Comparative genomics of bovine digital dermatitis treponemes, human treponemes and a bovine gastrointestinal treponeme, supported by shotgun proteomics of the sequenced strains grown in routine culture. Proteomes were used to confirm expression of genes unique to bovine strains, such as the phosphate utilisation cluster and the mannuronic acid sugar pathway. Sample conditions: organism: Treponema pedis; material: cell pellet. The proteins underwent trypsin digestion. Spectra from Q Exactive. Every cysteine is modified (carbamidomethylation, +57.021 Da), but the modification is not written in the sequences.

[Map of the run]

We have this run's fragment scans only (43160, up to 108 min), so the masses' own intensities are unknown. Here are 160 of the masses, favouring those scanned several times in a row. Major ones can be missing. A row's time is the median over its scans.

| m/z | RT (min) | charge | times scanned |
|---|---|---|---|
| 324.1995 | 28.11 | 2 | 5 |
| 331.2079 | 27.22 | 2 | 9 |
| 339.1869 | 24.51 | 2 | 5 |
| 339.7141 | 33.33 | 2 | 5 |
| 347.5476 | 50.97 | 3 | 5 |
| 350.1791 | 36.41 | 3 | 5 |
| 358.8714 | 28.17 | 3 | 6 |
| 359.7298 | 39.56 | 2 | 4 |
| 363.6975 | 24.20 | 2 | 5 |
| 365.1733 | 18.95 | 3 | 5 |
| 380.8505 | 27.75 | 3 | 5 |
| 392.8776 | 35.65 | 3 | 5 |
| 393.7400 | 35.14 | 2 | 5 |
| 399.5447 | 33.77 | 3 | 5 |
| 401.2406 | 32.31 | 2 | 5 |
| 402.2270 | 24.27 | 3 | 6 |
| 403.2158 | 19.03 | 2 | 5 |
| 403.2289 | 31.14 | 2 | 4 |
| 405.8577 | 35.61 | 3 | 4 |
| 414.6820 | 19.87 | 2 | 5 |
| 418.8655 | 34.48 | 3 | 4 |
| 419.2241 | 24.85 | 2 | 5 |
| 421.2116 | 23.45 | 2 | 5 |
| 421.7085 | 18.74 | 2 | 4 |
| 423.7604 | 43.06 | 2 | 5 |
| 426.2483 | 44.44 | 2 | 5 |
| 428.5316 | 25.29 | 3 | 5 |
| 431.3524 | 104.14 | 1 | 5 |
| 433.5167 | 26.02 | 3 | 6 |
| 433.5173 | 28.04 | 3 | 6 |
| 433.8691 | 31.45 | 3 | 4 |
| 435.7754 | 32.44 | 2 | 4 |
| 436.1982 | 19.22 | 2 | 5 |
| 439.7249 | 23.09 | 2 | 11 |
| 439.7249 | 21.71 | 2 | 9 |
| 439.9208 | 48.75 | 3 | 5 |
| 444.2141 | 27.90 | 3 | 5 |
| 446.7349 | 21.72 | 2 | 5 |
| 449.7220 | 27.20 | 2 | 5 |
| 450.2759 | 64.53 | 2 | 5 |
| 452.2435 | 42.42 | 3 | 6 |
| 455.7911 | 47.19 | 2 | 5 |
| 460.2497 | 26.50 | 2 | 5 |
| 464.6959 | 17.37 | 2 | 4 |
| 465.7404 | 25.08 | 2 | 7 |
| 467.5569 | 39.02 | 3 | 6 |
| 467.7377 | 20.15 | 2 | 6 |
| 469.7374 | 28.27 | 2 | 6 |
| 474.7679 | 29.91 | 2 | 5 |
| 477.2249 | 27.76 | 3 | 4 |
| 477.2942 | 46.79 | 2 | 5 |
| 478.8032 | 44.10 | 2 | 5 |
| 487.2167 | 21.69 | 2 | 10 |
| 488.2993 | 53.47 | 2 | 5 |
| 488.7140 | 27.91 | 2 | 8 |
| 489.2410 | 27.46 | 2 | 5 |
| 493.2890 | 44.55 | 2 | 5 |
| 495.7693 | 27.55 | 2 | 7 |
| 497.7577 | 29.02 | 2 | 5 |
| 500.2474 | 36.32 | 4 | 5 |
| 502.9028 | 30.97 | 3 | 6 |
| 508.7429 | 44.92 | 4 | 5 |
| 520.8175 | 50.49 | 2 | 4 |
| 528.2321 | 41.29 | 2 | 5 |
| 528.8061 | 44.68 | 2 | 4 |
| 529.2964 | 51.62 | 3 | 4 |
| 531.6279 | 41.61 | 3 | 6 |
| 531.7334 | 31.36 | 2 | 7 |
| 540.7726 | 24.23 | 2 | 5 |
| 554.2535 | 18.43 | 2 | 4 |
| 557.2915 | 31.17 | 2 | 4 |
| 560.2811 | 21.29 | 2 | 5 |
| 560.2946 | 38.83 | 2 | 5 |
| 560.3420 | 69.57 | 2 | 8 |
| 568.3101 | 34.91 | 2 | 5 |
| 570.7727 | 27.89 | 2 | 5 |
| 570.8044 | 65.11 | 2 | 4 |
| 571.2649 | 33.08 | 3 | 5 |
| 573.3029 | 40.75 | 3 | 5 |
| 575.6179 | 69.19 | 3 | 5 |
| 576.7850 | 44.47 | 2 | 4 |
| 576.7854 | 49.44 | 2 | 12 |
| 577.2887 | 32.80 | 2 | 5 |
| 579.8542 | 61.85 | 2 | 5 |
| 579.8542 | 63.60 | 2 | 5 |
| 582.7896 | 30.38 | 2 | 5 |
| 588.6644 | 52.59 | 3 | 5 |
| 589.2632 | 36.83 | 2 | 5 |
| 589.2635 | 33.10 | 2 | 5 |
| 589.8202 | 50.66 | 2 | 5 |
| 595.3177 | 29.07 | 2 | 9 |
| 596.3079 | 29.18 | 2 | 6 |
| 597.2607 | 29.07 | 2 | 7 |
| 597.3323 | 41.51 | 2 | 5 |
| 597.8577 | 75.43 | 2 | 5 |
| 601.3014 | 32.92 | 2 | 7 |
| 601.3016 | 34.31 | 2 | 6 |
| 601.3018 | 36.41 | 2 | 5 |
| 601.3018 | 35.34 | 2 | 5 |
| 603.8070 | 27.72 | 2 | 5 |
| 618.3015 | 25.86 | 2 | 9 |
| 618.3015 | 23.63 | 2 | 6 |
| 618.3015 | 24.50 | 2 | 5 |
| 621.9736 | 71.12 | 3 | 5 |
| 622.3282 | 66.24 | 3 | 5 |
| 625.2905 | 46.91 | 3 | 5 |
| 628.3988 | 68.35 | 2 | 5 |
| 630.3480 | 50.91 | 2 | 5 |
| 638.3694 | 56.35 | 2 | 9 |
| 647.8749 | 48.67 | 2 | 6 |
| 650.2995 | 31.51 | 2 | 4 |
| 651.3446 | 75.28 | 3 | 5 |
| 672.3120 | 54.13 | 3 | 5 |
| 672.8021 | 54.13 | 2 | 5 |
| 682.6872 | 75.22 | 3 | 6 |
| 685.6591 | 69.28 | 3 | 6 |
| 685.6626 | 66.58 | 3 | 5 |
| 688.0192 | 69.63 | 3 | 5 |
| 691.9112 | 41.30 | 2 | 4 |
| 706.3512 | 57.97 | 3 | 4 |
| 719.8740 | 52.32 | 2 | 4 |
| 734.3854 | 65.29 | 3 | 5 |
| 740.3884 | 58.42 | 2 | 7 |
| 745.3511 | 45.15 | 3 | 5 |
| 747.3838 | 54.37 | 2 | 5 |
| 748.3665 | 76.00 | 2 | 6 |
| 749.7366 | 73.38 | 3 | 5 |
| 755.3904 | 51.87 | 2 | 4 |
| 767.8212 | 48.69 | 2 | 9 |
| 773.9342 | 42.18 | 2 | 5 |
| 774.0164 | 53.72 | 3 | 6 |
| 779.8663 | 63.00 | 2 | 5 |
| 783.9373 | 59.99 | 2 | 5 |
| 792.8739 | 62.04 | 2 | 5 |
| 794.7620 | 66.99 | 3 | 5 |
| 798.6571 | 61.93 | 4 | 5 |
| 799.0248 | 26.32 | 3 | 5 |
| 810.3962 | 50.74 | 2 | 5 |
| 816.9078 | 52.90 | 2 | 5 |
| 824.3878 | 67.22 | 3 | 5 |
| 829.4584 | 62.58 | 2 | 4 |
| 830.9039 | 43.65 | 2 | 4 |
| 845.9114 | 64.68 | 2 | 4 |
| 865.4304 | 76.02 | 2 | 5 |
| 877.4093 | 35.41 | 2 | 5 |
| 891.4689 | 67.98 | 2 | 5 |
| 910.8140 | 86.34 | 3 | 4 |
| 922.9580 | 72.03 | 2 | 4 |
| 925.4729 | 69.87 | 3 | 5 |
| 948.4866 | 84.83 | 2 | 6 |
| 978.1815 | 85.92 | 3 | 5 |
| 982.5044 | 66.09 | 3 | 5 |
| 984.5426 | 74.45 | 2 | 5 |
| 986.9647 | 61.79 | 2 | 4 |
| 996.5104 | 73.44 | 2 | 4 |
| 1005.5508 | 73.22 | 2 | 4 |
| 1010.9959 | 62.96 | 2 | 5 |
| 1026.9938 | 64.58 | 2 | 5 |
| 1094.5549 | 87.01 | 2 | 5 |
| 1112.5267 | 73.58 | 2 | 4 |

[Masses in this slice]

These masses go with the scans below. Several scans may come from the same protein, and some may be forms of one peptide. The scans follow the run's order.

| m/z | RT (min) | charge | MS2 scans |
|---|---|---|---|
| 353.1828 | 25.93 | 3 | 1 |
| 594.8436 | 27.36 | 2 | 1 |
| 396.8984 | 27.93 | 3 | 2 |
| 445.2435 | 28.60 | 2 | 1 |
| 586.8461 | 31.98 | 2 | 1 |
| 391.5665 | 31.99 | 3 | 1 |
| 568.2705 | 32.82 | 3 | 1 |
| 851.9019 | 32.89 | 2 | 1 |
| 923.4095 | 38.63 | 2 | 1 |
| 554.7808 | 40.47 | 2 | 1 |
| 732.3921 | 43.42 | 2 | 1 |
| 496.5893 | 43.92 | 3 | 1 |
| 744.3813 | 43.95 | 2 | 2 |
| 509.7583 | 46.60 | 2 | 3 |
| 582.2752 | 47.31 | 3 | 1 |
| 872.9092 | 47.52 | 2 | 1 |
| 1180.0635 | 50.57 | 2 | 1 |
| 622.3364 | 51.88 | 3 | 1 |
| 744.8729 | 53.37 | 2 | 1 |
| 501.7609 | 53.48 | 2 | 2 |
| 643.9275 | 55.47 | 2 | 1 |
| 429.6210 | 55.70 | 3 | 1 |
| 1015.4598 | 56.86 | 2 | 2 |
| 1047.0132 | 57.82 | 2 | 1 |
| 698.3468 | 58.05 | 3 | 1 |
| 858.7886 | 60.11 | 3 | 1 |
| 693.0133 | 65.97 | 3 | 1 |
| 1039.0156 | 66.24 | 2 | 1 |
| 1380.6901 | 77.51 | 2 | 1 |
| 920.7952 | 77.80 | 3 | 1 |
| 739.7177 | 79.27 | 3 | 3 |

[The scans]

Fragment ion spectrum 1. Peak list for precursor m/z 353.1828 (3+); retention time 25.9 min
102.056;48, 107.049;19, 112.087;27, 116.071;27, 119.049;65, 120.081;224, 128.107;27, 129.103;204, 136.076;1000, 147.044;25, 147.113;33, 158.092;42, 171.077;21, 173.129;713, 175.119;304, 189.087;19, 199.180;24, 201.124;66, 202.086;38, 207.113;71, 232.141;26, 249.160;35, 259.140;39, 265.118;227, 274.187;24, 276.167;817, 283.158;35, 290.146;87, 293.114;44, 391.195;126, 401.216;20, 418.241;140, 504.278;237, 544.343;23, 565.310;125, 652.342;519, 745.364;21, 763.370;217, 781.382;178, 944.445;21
Fragment matches: 175.12 y1+ | 290.15 y2+ | 418.24 y3+ | 565.31 y4+ | 283.16 y4++ | 652.34 y5+ | 781.38 y6+ | 391.20 y6++ | 944.45 y7+ | 158.09 y1-NH3+ | 401.22 y3-NH3+ | 763.37 y6-H2O+ | 249.16 a2+ | 265.12 int. YE-CO | 293.11 int. YE | 102.06 imm. E | 112.09 imm. R-NH3 | 120.08 imm. F | 136.08 imm. Y
Match: LYESFKDR (confidence 99%)
From: Thioredoxin domain-containing protein (TPE_2389, S6A1R6, Treponema pedis)

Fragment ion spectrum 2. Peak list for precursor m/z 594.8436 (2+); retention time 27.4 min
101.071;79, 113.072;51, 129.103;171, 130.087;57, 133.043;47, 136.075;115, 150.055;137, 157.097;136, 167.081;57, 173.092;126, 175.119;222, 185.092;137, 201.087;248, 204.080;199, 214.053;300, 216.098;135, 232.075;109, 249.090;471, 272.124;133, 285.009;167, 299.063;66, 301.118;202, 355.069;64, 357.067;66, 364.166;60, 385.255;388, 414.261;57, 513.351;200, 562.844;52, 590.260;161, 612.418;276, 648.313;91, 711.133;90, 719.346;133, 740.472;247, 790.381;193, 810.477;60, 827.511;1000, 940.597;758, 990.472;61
Fragment matches: 175.12 y1+ | 385.26 y3+ | 513.35 y4+ | 612.42 y5+ | 740.47 y6+ | 827.51 y7+ | 414.26 y7++ | 940.60 y8+ | 249.09 b2+ | 810.48 y7-NH3+ | 185.09 b2-CH4SO+ | 562.84 p-CH4SO++ | 216.10 int. SQ | 101.07 imm. Q
Match: TM(ox)ISQVKPIR (confidence 99%)
From: Thioredoxin domain-containing protein (TPE_2389, S6A1R6, Treponema pedis)

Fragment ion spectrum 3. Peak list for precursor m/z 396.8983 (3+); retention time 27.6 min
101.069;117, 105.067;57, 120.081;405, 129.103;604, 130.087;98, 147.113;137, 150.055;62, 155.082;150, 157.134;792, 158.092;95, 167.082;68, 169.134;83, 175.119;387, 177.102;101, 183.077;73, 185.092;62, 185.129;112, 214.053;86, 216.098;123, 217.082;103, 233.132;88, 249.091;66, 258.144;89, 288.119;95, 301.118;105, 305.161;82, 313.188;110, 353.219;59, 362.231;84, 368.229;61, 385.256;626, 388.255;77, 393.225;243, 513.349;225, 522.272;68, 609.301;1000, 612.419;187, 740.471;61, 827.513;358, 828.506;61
Same neutral mass as scan 2, at another charge and at about the same time. Recurring here: scan 2's b2+, y1+, y3+, y4+, y5+, y6+ and y7+.
Fragment matches: 175.12 y1+ | 385.26 y3+ | 513.35 y4+ | 612.42 y5+ | 740.47 y6+ | 827.51 y7+ | 249.09 b2+ | 158.09 y1-NH3+ | 368.23 y3-NH3+ | 362.23 y6-NH3++ | 185.09 b2-CH4SO+
Match: TM(ox)ISQVKPIR (confidence 99%)
From: Thioredoxin domain-containing protein (TPE_2389, S6A1R6, Treponema pedis)

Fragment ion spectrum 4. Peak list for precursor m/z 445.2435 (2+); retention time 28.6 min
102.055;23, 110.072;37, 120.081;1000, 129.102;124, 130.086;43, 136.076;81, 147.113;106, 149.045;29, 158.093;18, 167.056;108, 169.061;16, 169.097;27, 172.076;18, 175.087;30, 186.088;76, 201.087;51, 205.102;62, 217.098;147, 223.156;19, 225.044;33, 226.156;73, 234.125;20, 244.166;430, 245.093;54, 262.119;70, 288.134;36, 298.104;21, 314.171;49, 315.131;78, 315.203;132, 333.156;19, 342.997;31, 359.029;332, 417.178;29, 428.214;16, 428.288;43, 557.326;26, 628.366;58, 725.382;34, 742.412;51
Fragment matches: 147.11 y1+ | 244.17 y2+ | 315.20 y3+ | 428.29 y4+ | 557.33 y5+ | 628.37 y6+ | 742.41 y7+ | 262.12 b2+ | 333.16 b3+ | 129.10 y1-H2O+ | 130.09 y1-NH3+ | 226.16 y2-H2O+ | 725.38 y7-NH3+ | 245.09 b2-NH3+ | 234.13 a2+ | 158.09 int. NA-CO | 169.10 int. AP | 186.09 int. NA | 201.09 int. AE | 314.17 int. AEI | 315.13 int. NAE | 428.21 int. NAEI | 102.06 imm. E | 120.08 imm. F
Match: FNAEIAPK (confidence 99%)
From: Thioredoxin domain-containing protein (TPE_2389, S6A1R6, Treponema pedis)

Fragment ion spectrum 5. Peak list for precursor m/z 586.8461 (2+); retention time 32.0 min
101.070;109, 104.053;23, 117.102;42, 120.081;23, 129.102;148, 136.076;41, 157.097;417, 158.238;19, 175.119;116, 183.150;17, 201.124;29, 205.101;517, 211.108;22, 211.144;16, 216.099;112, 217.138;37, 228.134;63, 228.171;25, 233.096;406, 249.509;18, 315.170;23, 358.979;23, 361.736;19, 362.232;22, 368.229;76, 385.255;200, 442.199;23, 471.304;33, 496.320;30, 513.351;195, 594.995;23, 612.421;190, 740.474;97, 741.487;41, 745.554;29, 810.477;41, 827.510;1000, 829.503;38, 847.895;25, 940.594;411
Against scan 2, the neutral mass is about 16.00 Da lighter. Recurring here: that scan's y1+, y3+, y4+, y5+, y6+, y7+ and y8+. Shifted by that mass: scan 2's b2+ to 233.10.
Fragment matches: 175.12 y1+ | 385.26 y3+ | 513.35 y4+ | 612.42 y5+ | 740.47 y6+ | 827.51 y7+ | 940.59 y8+ | 233.10 b2+ | 368.23 y3-NH3+ | 496.32 y4-NH3+ | 362.23 y6-NH3++ | 810.48 y7-NH3+ | 205.10 a2+ | 183.15 int. PI-CO | 201.12 int. IS | 211.14 int. PI | 216.10 int. SQ | 228.13 int. QV | 228.17 int. VK | 101.07 imm. Q | 104.05 imm. M
Match: TMISQVKPIR (confidence 99%)
From: Thioredoxin domain-containing protein (TPE_2389, S6A1R6, Treponema pedis)

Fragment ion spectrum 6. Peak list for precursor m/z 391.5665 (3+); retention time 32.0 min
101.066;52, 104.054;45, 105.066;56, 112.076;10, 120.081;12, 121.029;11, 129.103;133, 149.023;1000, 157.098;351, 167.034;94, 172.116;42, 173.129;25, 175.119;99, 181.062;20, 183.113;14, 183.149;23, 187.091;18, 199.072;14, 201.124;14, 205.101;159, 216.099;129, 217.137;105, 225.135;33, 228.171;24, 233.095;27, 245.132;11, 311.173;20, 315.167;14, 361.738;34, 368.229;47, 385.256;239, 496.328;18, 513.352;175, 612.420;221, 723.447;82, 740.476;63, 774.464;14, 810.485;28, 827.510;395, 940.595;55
The same neutral mass as scan 5, at another charge and at about the same time. Shared peaks include that scan's b2+, y1+, y3+, y4+, y5+, y6+, y7+ and y8+.
Fragment matches: 175.12 y1+ | 385.26 y3+ | 513.35 y4+ | 612.42 y5+ | 740.48 y6+ | 827.51 y7+ | 940.60 y8+ | 233.10 b2+ | 368.23 y3-NH3+ | 496.33 y4-NH3+ | 723.45 y6-NH3+ | 810.49 y7-NH3+ | 205.10 a2+ | 173.13 int. IS-CO | 183.11 int. IS-H2O | 201.12 int. IS | 216.10 int. SQ | 217.14 int. MI-CO | 228.17 int. VK | 245.13 int. MI | 315.17 int. SQV | 104.05 imm. M
Match: TMISQVKPIR (confidence 99%)
From: Thioredoxin domain-containing protein (TPE_2389, S6A1R6, Treponema pedis)

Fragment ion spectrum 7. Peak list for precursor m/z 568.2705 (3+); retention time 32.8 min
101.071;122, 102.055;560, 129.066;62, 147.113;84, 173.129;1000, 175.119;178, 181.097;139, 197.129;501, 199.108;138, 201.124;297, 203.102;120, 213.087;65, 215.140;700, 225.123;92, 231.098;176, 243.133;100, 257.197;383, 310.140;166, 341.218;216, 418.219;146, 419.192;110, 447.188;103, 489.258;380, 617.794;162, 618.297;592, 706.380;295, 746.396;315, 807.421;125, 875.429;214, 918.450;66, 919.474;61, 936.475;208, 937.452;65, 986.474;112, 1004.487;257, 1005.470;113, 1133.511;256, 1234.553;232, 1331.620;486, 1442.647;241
Fragment matches: 175.12 y1+ | 418.22 y3+ | 489.26 y4+ | 618.30 y5+ | 746.40 y6+ | 875.43 y7+ | 1004.49 y8+ | 1133.51 y9+ | 1234.55 y10+ | 617.79 y10++ | 1331.62 y11+ | 243.13 b2+ | 986.47 y8-H2O+ | 1442.65 y12-H2O+ | 225.12 b2-H2O+ | 102.06 a1+ | 215.14 a2+ | 101.07 int. AG-CO | 129.07 int. AG | 181.10 int. PT-H2O | 199.11 int. PT | 203.10 int. TE-CO | 213.09 int. TE-H2O | 231.10 int. TE
Match: ELEPTEEEKEAGWR (confidence 99%)
From: Thioredoxin domain-containing protein (TPE_2389, S6A1R6, Treponema pedis)

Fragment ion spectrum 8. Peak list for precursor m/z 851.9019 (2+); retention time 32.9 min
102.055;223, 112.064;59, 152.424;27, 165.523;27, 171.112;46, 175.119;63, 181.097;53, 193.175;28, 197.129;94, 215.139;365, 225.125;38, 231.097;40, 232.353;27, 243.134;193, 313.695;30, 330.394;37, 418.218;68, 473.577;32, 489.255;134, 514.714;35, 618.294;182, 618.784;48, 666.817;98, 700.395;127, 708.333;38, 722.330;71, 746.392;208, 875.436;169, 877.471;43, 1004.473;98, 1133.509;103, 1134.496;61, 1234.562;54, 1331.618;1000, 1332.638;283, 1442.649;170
The same neutral mass as scan 7, at another charge and at about the same time. Recurring here: scan 7's y4+, y5+, y6+, y7+, y8+, y9+, y10+ and y11+.
Fragment matches: 175.12 y1+ | 418.22 y3+ | 489.26 y4+ | 618.29 y5+ | 746.39 y6+ | 875.44 y7+ | 1004.47 y8+ | 1133.51 y9+ | 1234.56 y10+ | 1331.62 y11+ | 243.13 b2+ | 1442.65 y12-H2O+ | 722.33 y12-NH3++ | 225.13 b2-H2O+ | 102.06 a1+ | 215.14 a2+ | 231.10 int. TE
Match: ELEPTEEEKEAGWR (confidence 99%)
From: Thioredoxin domain-containing protein (TPE_2389, S6A1R6, Treponema pedis)

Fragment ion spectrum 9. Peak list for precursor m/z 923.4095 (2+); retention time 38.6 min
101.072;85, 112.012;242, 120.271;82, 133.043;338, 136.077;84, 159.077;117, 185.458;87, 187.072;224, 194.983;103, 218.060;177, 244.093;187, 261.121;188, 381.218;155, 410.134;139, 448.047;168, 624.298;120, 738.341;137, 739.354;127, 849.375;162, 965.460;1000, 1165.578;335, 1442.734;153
Fragment matches: 381.22 y3+ | 624.30 y5+ | 738.34 y6+ | 965.46 y8+ | 1165.58 y10+ | 187.07 b2+ | 244.09 b3+ | 849.38 y7-NH3+ | 159.08 a2+ | 218.06 int. GC | 101.07 imm. Q | 133.04 imm. C(cam) | 136.08 imm. Y
Match: DAGCNYTVVQNNESFK (confidence 90%)
From: Thioredoxin domain-containing protein (TPE_2389, S6A1R6, Treponema pedis)

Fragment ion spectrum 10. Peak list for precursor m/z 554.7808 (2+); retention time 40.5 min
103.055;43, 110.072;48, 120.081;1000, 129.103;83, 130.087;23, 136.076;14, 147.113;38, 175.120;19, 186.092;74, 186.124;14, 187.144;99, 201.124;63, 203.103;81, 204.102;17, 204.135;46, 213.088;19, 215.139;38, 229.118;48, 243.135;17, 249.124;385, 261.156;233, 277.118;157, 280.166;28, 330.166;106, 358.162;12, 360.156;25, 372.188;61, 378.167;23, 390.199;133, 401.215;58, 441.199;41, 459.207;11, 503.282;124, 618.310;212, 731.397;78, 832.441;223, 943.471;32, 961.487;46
Fragment matches: 147.11 y1+ | 204.14 y2+ | 261.16 y3+ | 390.20 y4+ | 503.28 y5+ | 618.31 y6+ | 731.40 y7+ | 832.44 y8+ | 961.49 y9+ | 277.12 b2+ | 378.17 b3+ | 129.10 y1-H2O+ | 130.09 y1-NH3+ | 186.12 y2-H2O+ | 372.19 y4-H2O+ | 943.47 y9-H2O+ | 360.16 b3-H2O+ | 249.12 a2+ | 187.14 int. TI-CO | 201.12 int. ID-CO | 215.14 int. TI | 229.12 int. ID | 243.14 int. LE | 330.17 int. TID | 358.16 int. DLE | 459.21 int. ETID | 120.08 imm. F
Match: FETIDLEGGK (confidence 99%)
From: Thioredoxin domain-containing protein (TPE_2389, S6A1R6, Treponema pedis)

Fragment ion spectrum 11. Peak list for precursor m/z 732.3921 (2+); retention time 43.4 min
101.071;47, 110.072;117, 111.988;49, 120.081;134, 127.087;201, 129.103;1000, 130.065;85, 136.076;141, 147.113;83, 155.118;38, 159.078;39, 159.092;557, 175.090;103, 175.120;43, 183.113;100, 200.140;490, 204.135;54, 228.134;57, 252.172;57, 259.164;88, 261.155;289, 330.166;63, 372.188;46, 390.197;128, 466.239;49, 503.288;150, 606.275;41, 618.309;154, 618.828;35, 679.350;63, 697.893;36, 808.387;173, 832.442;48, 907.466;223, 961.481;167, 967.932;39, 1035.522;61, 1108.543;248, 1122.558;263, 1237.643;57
Relative to scan 10, this peptide measures about 355.22 Da heavier. The peaks in common include scan 10's y1+, y2+, y3+, y4+, y5+, y6+ and y8+.
Fragment matches: 147.11 y1+ | 204.14 y2+ | 261.16 y3+ | 390.20 y4+ | 503.29 y5+ | 618.31 y6+ | 832.44 y8+ | 1108.54 y10+ | 618.83 y11++ | 228.13 b2+ | 129.10 y1-H2O+ | 372.19 y4-H2O+ | 200.14 a2+ | 330.17 int. TID | 120.08 imm. F
Match: NLKFETIDLEGGK (confidence 99%)
From: Thioredoxin domain-containing protein (TPE_2389, S6A1R6, Treponema pedis)

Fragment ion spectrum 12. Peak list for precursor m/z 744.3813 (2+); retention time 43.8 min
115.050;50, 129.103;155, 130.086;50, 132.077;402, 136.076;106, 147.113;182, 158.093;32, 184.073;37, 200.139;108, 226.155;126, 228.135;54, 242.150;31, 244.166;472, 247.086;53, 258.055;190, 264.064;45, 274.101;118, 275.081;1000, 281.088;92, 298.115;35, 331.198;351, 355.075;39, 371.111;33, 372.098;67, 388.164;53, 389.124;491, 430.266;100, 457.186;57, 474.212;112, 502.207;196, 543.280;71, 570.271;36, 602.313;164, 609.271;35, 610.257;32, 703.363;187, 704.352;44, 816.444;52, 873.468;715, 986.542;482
Fragment matches: 147.11 y1+ | 244.17 y2+ | 331.20 y3+ | 430.27 y4+ | 602.31 y6+ | 703.36 y7+ | 816.44 y8+ | 873.47 y9+ | 275.08 b2+ | 389.12 b3+ | 502.21 b4+ | 129.10 y1-H2O+ | 130.09 y1-NH3+ | 226.16 y2-H2O+ | 258.06 b2-NH3+ | 371.11 b3-H2O+ | 372.10 b3-NH3+ | 247.09 a2+ | 474.21 a4+ | 200.14 int. NI-CO | 228.14 int. NI | 388.16 int. CNI
Match: NCNIIGITGDVSPK (confidence 99%)
From: Thioredoxin domain-containing protein (TPE_2389, S6A1R6, Treponema pedis)

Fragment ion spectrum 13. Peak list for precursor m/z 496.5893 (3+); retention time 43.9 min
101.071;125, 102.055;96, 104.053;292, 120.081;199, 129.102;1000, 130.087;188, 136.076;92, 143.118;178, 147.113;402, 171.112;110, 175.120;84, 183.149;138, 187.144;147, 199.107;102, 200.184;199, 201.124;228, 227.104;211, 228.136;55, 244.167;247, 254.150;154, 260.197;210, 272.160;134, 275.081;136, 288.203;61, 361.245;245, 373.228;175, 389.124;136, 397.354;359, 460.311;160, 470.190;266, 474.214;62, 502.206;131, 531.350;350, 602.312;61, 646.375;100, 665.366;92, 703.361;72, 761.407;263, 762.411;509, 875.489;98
The same neutral mass as scan 12, in a different charge state and at about the same time. Shared peaks include scan 12's b2+, b3+, b4+, y1+, y2+, y6+ and y7+.
Fragment matches: 147.11 y1+ | 244.17 y2+ | 602.31 y6+ | 703.36 y7+ | 275.08 b2+ | 389.12 b3+ | 502.21 b4+ | 129.10 y1-H2O+ | 130.09 y1-NH3+ | 474.21 a4+
Match: NCNIIGITGDVSPK (confidence 99%)
From: Thioredoxin domain-containing protein (TPE_2389, S6A1R6, Treponema pedis)
Looks chimeric with: MKLPEQDIAVTLK (3+), giving 260.20 y2+ | 361.25 y3+ | 373.23 b3+ | 460.31 y4+ | 531.35 y5+

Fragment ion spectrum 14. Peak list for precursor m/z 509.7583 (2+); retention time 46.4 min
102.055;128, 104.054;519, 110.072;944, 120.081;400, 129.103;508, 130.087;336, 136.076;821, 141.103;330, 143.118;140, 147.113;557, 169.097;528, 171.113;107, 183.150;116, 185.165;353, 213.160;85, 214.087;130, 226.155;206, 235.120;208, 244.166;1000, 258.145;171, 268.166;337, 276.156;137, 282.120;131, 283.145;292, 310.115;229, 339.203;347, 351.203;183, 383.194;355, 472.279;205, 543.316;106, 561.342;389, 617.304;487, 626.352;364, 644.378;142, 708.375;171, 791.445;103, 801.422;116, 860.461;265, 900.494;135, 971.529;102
Fragment matches: 147.11 y1+ | 351.20 y3+ | 561.34 y5+ | 708.38 y6+ | 129.10 y1-H2O+ | 130.09 y1-NH3+ | 644.38 y6-CH4SO+ | 791.45 y7-CH4SO+ | 283.15 a2+ | 268.17 int. PIG | 104.05 imm. M | 120.08 imm. F | 136.08 imm. Y
Match: YFM(ox)PIGFK (confidence 99%)
From: Thioredoxin domain-containing protein (TPE_2389, S6A1R6, Treponema pedis)

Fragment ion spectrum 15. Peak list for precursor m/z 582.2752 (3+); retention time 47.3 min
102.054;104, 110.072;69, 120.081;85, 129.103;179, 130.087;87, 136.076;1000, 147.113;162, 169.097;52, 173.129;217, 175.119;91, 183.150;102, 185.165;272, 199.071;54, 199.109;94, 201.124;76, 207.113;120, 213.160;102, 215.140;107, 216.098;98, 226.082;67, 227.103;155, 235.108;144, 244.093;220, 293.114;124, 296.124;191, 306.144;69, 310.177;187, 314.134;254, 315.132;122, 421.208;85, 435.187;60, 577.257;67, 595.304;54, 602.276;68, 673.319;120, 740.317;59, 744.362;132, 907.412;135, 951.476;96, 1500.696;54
Fragment matches: 147.11 y1+ | 310.18 y2+ | 602.28 y4+ | 673.32 y5+ | 744.36 y6+ | 907.41 y7+ | 244.09 b2+ | 315.13 b3+ | 129.10 y1-H2O+ | 130.09 y1-NH3+ | 421.21 y3-H2O+ | 226.08 b2-H2O+ | 216.10 a2+ | 169.10 int. AP | 199.11 int. PE-CO | 207.11 int. YA-CO | 227.10 int. PE | 235.11 int. YA | 293.11 int. YE | 296.12 int. PES-H2O | 306.14 int. YAA | 314.13 int. PES | 435.19 int. AAYE | 102.05 imm. E | 136.08 imm. Y
Match: NEAPESPLYAAYEYK (confidence 99%)
From: Thioredoxin domain-containing protein (TPE_2389, S6A1R6, Treponema pedis)

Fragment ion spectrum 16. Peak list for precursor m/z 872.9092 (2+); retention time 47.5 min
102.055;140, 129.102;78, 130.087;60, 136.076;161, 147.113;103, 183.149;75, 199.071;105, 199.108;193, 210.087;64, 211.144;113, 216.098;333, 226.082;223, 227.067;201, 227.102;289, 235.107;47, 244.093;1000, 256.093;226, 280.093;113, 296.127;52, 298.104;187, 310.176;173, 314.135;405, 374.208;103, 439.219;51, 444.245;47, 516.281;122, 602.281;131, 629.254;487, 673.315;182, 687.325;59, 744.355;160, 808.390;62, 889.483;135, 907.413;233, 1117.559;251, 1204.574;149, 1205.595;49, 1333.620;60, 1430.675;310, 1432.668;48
The same neutral mass as scan 15, in a different charge state and at about the same time. The peaks in common include scan 15's b2+, y1+, y2+, y4+, y5+, y6+ and y7+.
Fragment matches: 147.11 y1+ | 310.18 y2+ | 439.22 y3+ | 602.28 y4+ | 673.32 y5+ | 744.36 y6+ | 907.41 y7+ | 1117.56 y9+ | 1204.57 y10+ | 1333.62 y11+ | 1430.68 y12+ | 244.09 b2+ | 129.10 y1-H2O+ | 130.09 y1-NH3+ | 226.08 b2-H2O+ | 227.07 b2-NH3+ | 298.10 b3-NH3+ | 216.10 a2+ | 183.15 int. PL-CO | 199.11 int. PE-CO | 211.14 int. PL | 227.10 int. PE | 235.11 int. YA | 314.14 int. PES | 374.21 int. PLY | 516.28 int. PLYAA | 102.06 imm. E | 136.08 imm. Y
Match: NEAPESPLYAAYEYK (confidence 99%)
From: Thioredoxin domain-containing protein (TPE_2389, S6A1R6, Treponema pedis)

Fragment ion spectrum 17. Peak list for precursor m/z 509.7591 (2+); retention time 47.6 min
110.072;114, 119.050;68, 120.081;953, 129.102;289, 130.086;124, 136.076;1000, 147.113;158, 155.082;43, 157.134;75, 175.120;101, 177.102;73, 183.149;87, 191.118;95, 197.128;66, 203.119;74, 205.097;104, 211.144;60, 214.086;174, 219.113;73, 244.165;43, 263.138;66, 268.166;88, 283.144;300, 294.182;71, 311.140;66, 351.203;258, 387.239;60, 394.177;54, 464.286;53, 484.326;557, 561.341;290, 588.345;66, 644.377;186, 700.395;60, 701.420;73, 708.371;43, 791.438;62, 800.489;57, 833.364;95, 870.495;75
Same precursor as scan 14. Recurring here: that scan's y1+, y3+, y5+ and y6+.
Fragment matches: 147.11 y1+ | 294.18 y2+ | 351.20 y3+ | 464.29 y4+ | 561.34 y5+ | 708.37 y6+ | 311.14 b2+ | 129.10 y1-H2O+ | 130.09 y1-NH3+ | 644.38 y6-CH4SO+ | 394.18 b3-CH4SO+ | 283.14 a2+ | 177.10 int. GF-CO | 183.15 int. PI-CO | 205.10 int. GF | 211.14 int. PI | 268.17 int. PIG | 120.08 imm. F | 136.08 imm. Y
Match: YFM(ox)PIGFK (confidence 99%)
From: Thioredoxin domain-containing protein (TPE_2389, S6A1R6, Treponema pedis)

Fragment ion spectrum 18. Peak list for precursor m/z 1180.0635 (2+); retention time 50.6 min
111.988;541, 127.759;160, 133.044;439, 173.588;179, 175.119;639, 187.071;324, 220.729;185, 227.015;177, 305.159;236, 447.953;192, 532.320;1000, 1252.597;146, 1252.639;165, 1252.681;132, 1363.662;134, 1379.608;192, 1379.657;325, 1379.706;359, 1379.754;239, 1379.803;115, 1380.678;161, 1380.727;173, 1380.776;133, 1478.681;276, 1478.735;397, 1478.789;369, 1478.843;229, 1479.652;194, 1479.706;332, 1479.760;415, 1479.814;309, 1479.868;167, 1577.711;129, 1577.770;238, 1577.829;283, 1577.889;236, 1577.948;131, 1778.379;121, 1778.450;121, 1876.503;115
Fragment matches: 175.12 y1+ | 532.32 y4+ | 1379.71 y11+ | 1478.79 y12+ | 1577.83 y13+ | 187.07 b2+ | 305.16 y2-NH3+ | 133.04 imm. C(cam)
Match: DAGCNYTVVQNNESFKPLFR (confidence 90%)
From: Thioredoxin domain-containing protein (TPE_2389, S6A1R6, Treponema pedis)

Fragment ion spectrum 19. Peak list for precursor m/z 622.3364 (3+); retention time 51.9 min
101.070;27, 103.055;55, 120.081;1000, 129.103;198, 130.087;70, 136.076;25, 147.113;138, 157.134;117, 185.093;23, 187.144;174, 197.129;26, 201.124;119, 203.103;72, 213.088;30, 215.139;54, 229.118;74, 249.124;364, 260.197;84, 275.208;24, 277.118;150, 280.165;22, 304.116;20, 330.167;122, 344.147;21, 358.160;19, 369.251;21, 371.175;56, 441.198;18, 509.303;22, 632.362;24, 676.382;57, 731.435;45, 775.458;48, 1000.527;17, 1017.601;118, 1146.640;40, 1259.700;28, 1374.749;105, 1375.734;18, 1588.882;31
Relative to scan 10, the neutral mass is about 756.44 Da heavier. Shared peaks include scan 10's b2+ and y1+. Moved by the same mass: that scan's y3+ to 1017.60 (y10+ here), y4+ to 1146.64 (y11+ here), y6+ to 1374.75 (y13+ here), y8+ to 1588.88 (y15+ here).
Fragment matches: 147.11 y1+ | 260.20 y2+ | 187.14 y3++ | 676.38 y6+ | 775.46 y7+ | 1017.60 y10+ | 509.30 y10++ | 1146.64 y11+ | 1374.75 y13+ | 1588.88 y15+ | 277.12 b2+ | 129.10 y1-H2O+ | 130.09 y1-NH3+ | 249.12 a2+ | 197.13 int. TI-H2O | 201.12 int. VT | 215.14 int. TI | 229.12 int. ID | 304.12 int. TSD | 330.17 int. TID | 358.16 int. DLE | 120.08 imm. F
Match: FETIDLEGGKVTSDILK (confidence 99%)
From: Thioredoxin domain-containing protein (TPE_2389, S6A1R6, Treponema pedis)

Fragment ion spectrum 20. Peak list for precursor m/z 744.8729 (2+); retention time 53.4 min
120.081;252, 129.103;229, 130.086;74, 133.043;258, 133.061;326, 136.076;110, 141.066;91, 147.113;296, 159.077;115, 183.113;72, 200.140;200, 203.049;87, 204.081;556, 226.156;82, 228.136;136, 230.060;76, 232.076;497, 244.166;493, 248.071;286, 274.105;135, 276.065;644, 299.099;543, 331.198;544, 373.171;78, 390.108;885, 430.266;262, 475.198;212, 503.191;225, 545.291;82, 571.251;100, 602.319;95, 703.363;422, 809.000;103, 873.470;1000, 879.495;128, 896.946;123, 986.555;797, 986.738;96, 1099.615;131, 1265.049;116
Compared with scan 12, the neutral mass is about 0.98 Da heavier. The peaks in common include scan 12's y1+, y2+, y3+, y4+, y6+, y7+ and y9+. Shifted by that mass: that scan's b2+ to 276.07, b3+ to 390.11, b4+ to 503.19.
Fragment matches: 147.11 y1+ | 244.17 y2+ | 331.20 y3+ | 430.27 y4+ | 545.29 y5+ | 602.32 y6+ | 703.36 y7+ | 873.47 y9+ | 986.56 y10+ | 276.07 b2+ | 390.11 b3+ | 503.19 b4+ | 129.10 y1-H2O+ | 130.09 y1-NH3+ | 226.16 y2-H2O+ | 248.07 a2+ | 475.20 a4+ | 141.07 int. TG-H2O | 159.08 int. TG | 200.14 int. NI-CO | 228.14 int. NI | 274.11 int. TGD | 373.17 int. TGDV | 133.04 imm. C(cam)
Match: N(deam)CNIIGITGDVSPK (confidence 99%)
From: Thioredoxin domain-containing protein (TPE_2389, S6A1R6, Treponema pedis)

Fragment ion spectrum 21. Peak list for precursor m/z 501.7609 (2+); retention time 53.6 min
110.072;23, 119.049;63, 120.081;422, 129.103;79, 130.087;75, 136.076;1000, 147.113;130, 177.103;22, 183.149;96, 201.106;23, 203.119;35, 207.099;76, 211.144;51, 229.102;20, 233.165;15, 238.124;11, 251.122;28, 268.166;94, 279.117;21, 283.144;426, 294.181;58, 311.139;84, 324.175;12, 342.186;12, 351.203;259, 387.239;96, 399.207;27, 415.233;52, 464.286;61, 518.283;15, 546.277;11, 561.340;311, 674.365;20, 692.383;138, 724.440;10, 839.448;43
Compared with scan 14, the neutral mass is about 15.99 Da lighter. The peaks in common include that scan's y1+, y3+ and y5+. Moved by the same mass: that scan's y6+ to 692.38.
Fragment matches: 147.11 y1+ | 294.18 y2+ | 351.20 y3+ | 464.29 y4+ | 561.34 y5+ | 692.38 y6+ | 839.45 y7+ | 311.14 b2+ | 129.10 y1-H2O+ | 130.09 y1-NH3+ | 283.14 a2+ | 183.15 int. PI-CO | 201.11 int. MP-CO | 211.14 int. PI | 229.10 int. MP | 251.12 int. FM-CO | 268.17 int. PIG | 279.12 int. FM | 342.19 int. MPI | 399.21 int. MPIG | 415.23 int. PIGF | 120.08 imm. F | 136.08 imm. Y
Match: YFMPIGFK (confidence 99%)
From: Thioredoxin domain-containing protein (TPE_2389, S6A1R6, Treponema pedis)

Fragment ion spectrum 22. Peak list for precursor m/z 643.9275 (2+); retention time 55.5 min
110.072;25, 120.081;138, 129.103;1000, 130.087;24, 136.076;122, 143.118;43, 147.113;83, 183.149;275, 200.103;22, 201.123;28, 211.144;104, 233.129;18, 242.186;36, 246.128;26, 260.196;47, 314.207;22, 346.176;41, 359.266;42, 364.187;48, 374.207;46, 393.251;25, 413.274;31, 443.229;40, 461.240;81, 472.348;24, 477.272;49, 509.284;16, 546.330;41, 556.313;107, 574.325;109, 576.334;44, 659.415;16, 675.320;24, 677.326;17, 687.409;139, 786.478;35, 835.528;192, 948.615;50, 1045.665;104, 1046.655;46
Fragment matches: 147.11 y1+ | 260.20 y2+ | 359.27 y3+ | 472.35 y4+ | 835.53 y7+ | 948.62 y8+ | 1045.67 y9+ | 242.19 b2+ | 129.10 y1-H2O+ | 130.09 y1-NH3+ | 314.21 int. SLI | 346.18 int. IYS-H2O | 364.19 int. IYS | 374.21 int. PIY | 413.27 int. SLIV | 461.24 int. PIYS | 477.27 int. IYSL | 574.33 int. PIYSL | 687.41 int. PIYSLI | 136.08 imm. Y
Match: IKPIYSLIVLK (confidence 99%)
From: Thioredoxin domain-containing protein (TPE_2389, S6A1R6, Treponema pedis)

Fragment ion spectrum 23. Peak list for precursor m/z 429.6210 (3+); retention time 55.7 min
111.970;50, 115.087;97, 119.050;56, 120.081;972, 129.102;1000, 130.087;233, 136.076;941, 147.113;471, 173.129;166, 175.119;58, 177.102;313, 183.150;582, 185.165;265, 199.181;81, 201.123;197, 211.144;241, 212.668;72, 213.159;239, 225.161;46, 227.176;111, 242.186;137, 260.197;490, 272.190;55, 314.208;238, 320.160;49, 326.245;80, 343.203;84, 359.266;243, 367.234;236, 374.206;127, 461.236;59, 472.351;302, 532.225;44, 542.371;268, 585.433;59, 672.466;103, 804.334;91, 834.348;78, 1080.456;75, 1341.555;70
Same neutral mass as scan 22, in a different charge state and at about the same time. Recurring here: that scan's b2+, y1+, y2+, y3+ and y4+.
Fragment matches: 147.11 y1+ | 260.20 y2+ | 359.27 y3+ | 472.35 y4+ | 585.43 y5+ | 672.47 y6+ | 242.19 b2+ | 129.10 y1-H2O+ | 130.09 y1-NH3+ | 225.16 b2-NH3+ | 343.20 b6-NH3++ | 314.21 int. SLI | 326.25 int. LIV | 374.21 int. PIY | 461.24 int. PIYS | 136.08 imm. Y
Match: IKPIYSLIVLK (confidence 99%)
From: Thioredoxin domain-containing protein (TPE_2389, S6A1R6, Treponema pedis)

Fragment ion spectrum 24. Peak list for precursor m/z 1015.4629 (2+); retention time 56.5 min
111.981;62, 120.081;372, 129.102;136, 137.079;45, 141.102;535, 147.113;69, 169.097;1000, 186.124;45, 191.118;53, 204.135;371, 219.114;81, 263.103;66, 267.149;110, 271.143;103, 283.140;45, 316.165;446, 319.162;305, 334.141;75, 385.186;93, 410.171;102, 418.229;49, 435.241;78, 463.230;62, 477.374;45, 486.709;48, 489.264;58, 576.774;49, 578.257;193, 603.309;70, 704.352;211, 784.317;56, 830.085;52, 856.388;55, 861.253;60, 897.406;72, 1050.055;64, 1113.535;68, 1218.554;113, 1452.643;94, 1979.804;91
Fragment matches: 147.11 y1+ | 204.14 y2+ | 319.16 y3+ | 418.23 y4+ | 489.26 y5+ | 603.31 y6+ | 704.35 y7+ | 1218.55 y12+ | 1452.64 y14+ | 169.10 b2+ | 316.17 b3+ | 463.23 b4+ | 578.26 b5+ | 129.10 y1-H2O+ | 186.12 y2-H2O+ | 141.10 a2+ | 435.24 a4+ | 191.12 int. AF-CO | 219.11 int. AF | 263.10 int. FD | 334.14 int. FDA | 410.17 int. FFD | 120.08 imm. F
Match: PAFFDAYGDNLDTNAVDGK (confidence 99%)
From: Thioredoxin domain-containing protein (TPE_2389, S6A1R6, Treponema pedis)

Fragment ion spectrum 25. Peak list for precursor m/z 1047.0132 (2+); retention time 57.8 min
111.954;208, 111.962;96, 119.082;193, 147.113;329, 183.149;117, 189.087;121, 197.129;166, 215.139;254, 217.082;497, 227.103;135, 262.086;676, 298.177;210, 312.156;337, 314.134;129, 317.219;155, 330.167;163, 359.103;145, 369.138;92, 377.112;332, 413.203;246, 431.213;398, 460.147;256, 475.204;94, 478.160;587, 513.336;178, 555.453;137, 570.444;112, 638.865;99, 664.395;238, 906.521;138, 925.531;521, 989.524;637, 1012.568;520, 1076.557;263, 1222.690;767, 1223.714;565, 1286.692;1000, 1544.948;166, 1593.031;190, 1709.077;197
Fragment matches: 147.11 y1+ | 317.22 y3+ | 989.52 y9+ | 1076.56 y10+ | 1286.69 y12+ | 217.08 b2+ | 330.17 b3+ | 431.21 b4+ | 513.34 y5-CH4SO+ | 925.53 y9-CH4SO+ | 1012.57 y10-CH4SO+ | 312.16 b3-H2O+ | 413.20 b4-H2O+ | 189.09 a2+ | 298.18 int. PIS | 314.13 int. TDP | 359.10 int. CTD-H2O | 377.11 int. CTD | 478.16 int. TCTD
Match: DTITCTDPISPESVM(ox)LGIK (confidence 90%)
From: Thioredoxin domain-containing protein (TPE_2389, S6A1R6, Treponema pedis)

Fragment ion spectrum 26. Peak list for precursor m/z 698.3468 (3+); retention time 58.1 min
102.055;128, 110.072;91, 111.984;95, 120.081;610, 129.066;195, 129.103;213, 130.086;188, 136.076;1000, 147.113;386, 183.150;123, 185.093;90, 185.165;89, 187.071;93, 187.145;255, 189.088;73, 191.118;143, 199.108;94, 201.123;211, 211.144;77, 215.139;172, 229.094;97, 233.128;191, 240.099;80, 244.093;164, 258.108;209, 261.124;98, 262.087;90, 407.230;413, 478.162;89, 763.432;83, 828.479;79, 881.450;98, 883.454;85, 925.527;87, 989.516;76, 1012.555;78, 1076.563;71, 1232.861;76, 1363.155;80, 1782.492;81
Same neutral mass as scan 25, in a different charge state and at about the same time. Shared peaks include that scan's y1+, y9+ and y10+.
Fragment matches: 147.11 y1+ | 763.43 y7+ | 989.52 y9+ | 1076.56 y10+ | 129.10 y1-H2O+ | 130.09 y1-NH3+ | 828.48 y8-CH4SO+ | 189.09 a2+ | 102.06 imm. E
Match: DTITCTDPISPESVM(ox)LGIK (confidence 60%)
From: Thioredoxin domain-containing protein (TPE_2389, S6A1R6, Treponema pedis), if the peptide is right

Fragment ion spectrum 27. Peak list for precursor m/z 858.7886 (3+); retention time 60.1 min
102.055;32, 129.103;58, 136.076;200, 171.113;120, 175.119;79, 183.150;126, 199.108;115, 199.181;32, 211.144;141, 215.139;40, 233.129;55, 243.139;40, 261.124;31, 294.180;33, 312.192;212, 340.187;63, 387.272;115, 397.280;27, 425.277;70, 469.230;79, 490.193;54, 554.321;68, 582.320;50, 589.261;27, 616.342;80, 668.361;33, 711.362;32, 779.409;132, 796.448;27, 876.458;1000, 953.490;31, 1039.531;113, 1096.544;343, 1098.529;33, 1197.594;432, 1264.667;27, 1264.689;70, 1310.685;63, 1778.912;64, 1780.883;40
Fragment matches: 175.12 y1+ | 387.27 y3+ | 616.34 y5+ | 779.41 y6+ | 876.46 y7+ | 1039.53 y8+ | 1096.54 y9+ | 1197.59 y10+ | 1310.69 y11+ | 1778.91 y15+ | 199.11 b2+ | 312.19 b3+ | 425.28 b4+ | 554.32 b5+ | 668.36 b6+ | 796.45 b7+ | 1264.69 b11+ | 243.14 y4-NH3++ | 711.36 y12-H2O++ | 294.18 b3-H2O+ | 171.11 a2+ | 397.28 a4+ | 183.15 int. PL-CO | 211.14 int. PL | 215.14 int. IT | 233.13 int. YP-CO | 261.12 int. YP | 340.19 int. PLE | 469.23 int. PLEE | 490.19 int. PYND | 589.26 int. PYNDV | 102.06 imm. E | 136.08 imm. Y
Match: TPLIENKPLEEITGYPYNDVIR (confidence 99%)
From: Thioredoxin domain-containing protein (TPE_2389, S6A1R6, Treponema pedis)

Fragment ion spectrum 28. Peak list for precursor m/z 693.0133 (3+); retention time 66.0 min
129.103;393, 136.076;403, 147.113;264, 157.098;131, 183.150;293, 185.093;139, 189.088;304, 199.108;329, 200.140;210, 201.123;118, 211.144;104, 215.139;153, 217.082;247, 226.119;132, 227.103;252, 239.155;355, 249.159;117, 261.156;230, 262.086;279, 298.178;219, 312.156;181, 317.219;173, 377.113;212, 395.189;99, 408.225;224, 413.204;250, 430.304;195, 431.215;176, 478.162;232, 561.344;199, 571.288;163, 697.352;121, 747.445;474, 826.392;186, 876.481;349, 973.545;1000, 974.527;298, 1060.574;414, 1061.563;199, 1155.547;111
Compared with scan 25, this peptide measures about 15.99 Da lighter. The peaks in common include that scan's b2+, b4+, y1+ and y3+. Moved by the same mass: scan 25's y9+ to 973.55, y10+ to 1060.57.
Fragment matches: 147.11 y1+ | 317.22 y3+ | 430.30 y4+ | 561.34 y5+ | 747.45 y7+ | 876.48 y8+ | 973.55 y9+ | 1060.57 y10+ | 217.08 b2+ | 431.22 b4+ | 129.10 y1-H2O+ | 312.16 b3-H2O+ | 413.20 b4-H2O+ | 189.09 a2+ | 157.10 int. SP-CO | 183.15 int. PI-CO | 185.09 int. SP | 199.11 int. PE-CO | 201.12 int. IS | 211.14 int. PI | 215.14 int. TI | 227.10 int. PE | 262.09 int. TC | 298.18 int. PIS | 377.11 int. CTD | 478.16 int. TCTD
Match: DTITCTDPISPESVMLGIK (confidence 99%)
From: Thioredoxin domain-containing protein (TPE_2389, S6A1R6, Treponema pedis)

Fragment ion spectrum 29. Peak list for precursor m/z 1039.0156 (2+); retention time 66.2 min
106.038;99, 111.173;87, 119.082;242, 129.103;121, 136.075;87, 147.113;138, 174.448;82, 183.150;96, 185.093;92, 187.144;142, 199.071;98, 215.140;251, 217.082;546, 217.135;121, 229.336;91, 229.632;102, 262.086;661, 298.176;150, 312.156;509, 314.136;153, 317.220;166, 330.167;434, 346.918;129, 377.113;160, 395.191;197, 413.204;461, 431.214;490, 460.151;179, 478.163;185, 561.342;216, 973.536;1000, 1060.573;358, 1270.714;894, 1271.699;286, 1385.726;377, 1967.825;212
Same neutral mass as scan 28, in a different charge state and at about the same time. The peaks in common include that scan's b2+, b4+, y1+, y3+, y5+, y9+ and y10+.
Fragment matches: 147.11 y1+ | 317.22 y3+ | 561.34 y5+ | 973.54 y9+ | 1060.57 y10+ | 1270.71 y12+ | 1385.73 y13+ | 217.08 b2+ | 330.17 b3+ | 431.21 b4+ | 129.10 y1-H2O+ | 199.07 b2-H2O+ | 312.16 b3-H2O+ | 413.20 b4-H2O+ | 185.09 int. SP | 187.14 int. TI-CO | 215.14 int. TI | 262.09 int. TC | 298.18 int. PIS | 314.14 int. TDP | 377.11 int. CTD | 478.16 int. TCTD
Match: DTITCTDPISPESVMLGIK (confidence 99%)
From: Thioredoxin domain-containing protein (TPE_2389, S6A1R6, Treponema pedis)

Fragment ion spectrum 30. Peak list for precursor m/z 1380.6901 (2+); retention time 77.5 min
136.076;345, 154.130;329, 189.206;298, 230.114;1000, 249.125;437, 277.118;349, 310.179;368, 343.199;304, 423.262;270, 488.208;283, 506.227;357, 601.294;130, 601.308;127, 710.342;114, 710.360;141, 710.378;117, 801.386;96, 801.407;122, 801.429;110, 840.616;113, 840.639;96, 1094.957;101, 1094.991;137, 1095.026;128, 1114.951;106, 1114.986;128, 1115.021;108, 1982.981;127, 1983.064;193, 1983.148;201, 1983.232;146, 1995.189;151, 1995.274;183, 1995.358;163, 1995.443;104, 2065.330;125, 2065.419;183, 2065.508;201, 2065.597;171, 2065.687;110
Fragment matches: 310.18 y2+ | 423.26 y3+ | 710.38 y6+ | 277.12 b2+ | 506.23 b4+ | 488.21 b4-H2O+ | 601.29 b5-H2O+ | 801.41 b7-H2O+ | 249.13 a2+ | 343.20 int. TQI | 136.08 imm. Y
Match: EFTQILSIAEFNAEGLSAESAEIYK (confidence 60%)
From: Thioredoxin domain-containing protein (TPE_2389, S6A1R6, Treponema pedis), if the peptide is right

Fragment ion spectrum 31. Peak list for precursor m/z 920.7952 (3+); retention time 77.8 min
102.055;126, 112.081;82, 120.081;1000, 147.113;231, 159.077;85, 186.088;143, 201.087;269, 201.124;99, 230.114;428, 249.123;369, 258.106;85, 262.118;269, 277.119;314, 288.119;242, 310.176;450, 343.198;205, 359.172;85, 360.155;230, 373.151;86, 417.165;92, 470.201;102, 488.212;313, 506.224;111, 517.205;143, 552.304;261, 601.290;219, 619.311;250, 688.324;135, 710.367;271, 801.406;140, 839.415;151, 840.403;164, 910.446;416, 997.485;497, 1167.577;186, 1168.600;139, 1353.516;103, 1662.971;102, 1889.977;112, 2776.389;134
Fragment matches: 147.11 y1+ | 310.18 y2+ | 552.30 y4+ | 710.37 y6+ | 839.42 y7+ | 910.45 y8+ | 997.49 y9+ | 277.12 b2+ | 506.22 b4+ | 619.31 b5+ | 360.16 b3-H2O+ | 488.21 b4-H2O+ | 801.41 b7-H2O+ | 102.06 a1+ | 249.12 a2+ | 159.08 int. SA | 186.09 int. NA | 201.09 int. AE | 201.12 int. LS | 230.11 int. TQ | 258.11 int. AEG | 262.12 int. FN | 288.12 int. SAE | 343.20 int. TQI | 417.17 int. ESAE | 120.08 imm. F
Match: EFTQILSIAEFNAEGLSAESAEIYK (confidence 90%)
From: Thioredoxin domain-containing protein (TPE_2389, S6A1R6, Treponema pedis)

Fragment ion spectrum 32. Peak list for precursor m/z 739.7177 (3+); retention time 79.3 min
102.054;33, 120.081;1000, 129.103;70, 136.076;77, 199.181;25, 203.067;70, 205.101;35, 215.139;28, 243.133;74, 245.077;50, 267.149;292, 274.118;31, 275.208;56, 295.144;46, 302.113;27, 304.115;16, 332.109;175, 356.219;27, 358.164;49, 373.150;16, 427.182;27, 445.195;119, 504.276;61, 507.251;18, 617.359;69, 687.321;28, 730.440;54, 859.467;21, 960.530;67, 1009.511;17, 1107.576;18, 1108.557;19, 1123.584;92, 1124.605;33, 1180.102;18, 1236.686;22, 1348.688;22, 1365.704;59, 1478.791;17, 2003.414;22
Fragment matches: 275.21 y2+ | 504.28 y4+ | 617.36 y5+ | 730.44 y6+ | 859.47 y7+ | 960.53 y8+ | 1123.58 y9+ | 1236.69 y10+ | 1365.70 y11+ | 1478.79 y12+ | 295.14 b2+ | 129.10 y1-H2O+ | 1348.69 y11-NH3+ | 267.15 a2+ | 203.07 int. SD | 215.14 int. EL-CO | 243.13 int. EL | 245.08 int. DE | 332.11 int. SDE | 356.22 int. ELI | 102.05 imm. E | 120.08 imm. F | 136.08 imm. Y
Match: FFSDELIEIYTELINDKK (confidence 99%)
From: Thioredoxin domain-containing protein (TPE_2389, S6A1R6, Treponema pedis)

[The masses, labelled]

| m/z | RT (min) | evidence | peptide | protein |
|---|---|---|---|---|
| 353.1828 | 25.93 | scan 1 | LYESFKDR | Thioredoxin domain-containing protein (S6A1R6) |
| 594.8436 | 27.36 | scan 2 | TM(ox)ISQVKPIR | Thioredoxin domain-containing protein (S6A1R6) |
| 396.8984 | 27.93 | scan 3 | TM(ox)ISQVKPIR | Thioredoxin domain-containing protein (S6A1R6) |
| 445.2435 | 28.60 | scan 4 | FNAEIAPK | Thioredoxin domain-containing protein (S6A1R6) |
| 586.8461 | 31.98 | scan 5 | TMISQVKPIR | Thioredoxin domain-containing protein (S6A1R6) |
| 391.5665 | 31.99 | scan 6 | TMISQVKPIR | Thioredoxin domain-containing protein (S6A1R6) |
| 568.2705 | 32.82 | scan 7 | ELEPTEEEKEAGWR | Thioredoxin domain-containing protein (S6A1R6) |
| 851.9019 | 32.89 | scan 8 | ELEPTEEEKEAGWR | Thioredoxin domain-containing protein (S6A1R6) |
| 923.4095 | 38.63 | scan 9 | DAGCNYTVVQNNESFK | Thioredoxin domain-containing protein (S6A1R6) |
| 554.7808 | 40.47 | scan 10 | FETIDLEGGK | Thioredoxin domain-containing protein (S6A1R6) |
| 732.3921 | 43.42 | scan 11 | NLKFETIDLEGGK | Thioredoxin domain-containing protein (S6A1R6) |
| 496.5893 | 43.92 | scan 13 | NCNIIGITGDVSPK | Thioredoxin domain-containing protein (S6A1R6) |
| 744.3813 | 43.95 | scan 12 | NCNIIGITGDVSPK | Thioredoxin domain-containing protein (S6A1R6) |
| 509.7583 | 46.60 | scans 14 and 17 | YFM(ox)PIGFK | Thioredoxin domain-containing protein (S6A1R6) |
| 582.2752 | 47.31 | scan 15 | NEAPESPLYAAYEYK | Thioredoxin domain-containing protein (S6A1R6) |
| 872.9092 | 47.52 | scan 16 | NEAPESPLYAAYEYK | Thioredoxin domain-containing protein (S6A1R6) |
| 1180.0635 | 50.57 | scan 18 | DAGCNYTVVQNNESFKPLFR | Thioredoxin domain-containing protein (S6A1R6) |
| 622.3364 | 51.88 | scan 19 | FETIDLEGGKVTSDILK | Thioredoxin domain-containing protein (S6A1R6) |
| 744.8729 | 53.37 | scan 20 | N(deam)CNIIGITGDVSPK | Thioredoxin domain-containing protein (S6A1R6) |
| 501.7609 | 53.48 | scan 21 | YFMPIGFK | Thioredoxin domain-containing protein (S6A1R6) |
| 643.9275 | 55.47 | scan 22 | IKPIYSLIVLK | Thioredoxin domain-containing protein (S6A1R6) |
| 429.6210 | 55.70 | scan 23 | IKPIYSLIVLK | Thioredoxin domain-containing protein (S6A1R6) |
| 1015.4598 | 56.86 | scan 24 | PAFFDAYGDNLDTNAVDGK | Thioredoxin domain-containing protein (S6A1R6) |
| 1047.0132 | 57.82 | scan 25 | DTITCTDPISPESVM(ox)LGIK | Thioredoxin domain-containing protein (S6A1R6) |
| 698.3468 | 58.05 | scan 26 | DTITCTDPISPESVM(ox)LGIK (uncertain) | Thioredoxin domain-containing protein (S6A1R6), if the peptide is right |
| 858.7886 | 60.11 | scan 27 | TPLIENKPLEEITGYPYNDVIR | Thioredoxin domain-containing protein (S6A1R6) |
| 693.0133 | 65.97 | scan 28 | DTITCTDPISPESVMLGIK | Thioredoxin domain-containing protein (S6A1R6) |
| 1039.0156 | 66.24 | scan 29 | DTITCTDPISPESVMLGIK | Thioredoxin domain-containing protein (S6A1R6) |
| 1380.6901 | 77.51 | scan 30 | EFTQILSIAEFNAEGLSAESAEIYK (uncertain) | Thioredoxin domain-containing protein (S6A1R6), if the peptide is right |
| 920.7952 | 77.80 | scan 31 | EFTQILSIAEFNAEGLSAESAEIYK | Thioredoxin domain-containing protein (S6A1R6) |
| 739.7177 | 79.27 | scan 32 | FFSDELIEIYTELINDKK | Thioredoxin domain-containing protein (S6A1R6) |

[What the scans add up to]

- Scans 1, 2, 3, 4, 5, 6, 7, 8, 9, 10, 11, 12, 13, 14, 15, 16, 17, 18, 19, 20, 21, 22, 23, 24, 25, 27, 28, 29, 31 and 32: 18 peptides of Thioredoxin domain-containing protein (TPE_2389, S6A1R6, Treponema pedis). These scans cover residues 28-49, 53-104, 114-154, 158-231, 258-279 and 293-312 of its 360 residues. Scans 26 and 30 may belong here too.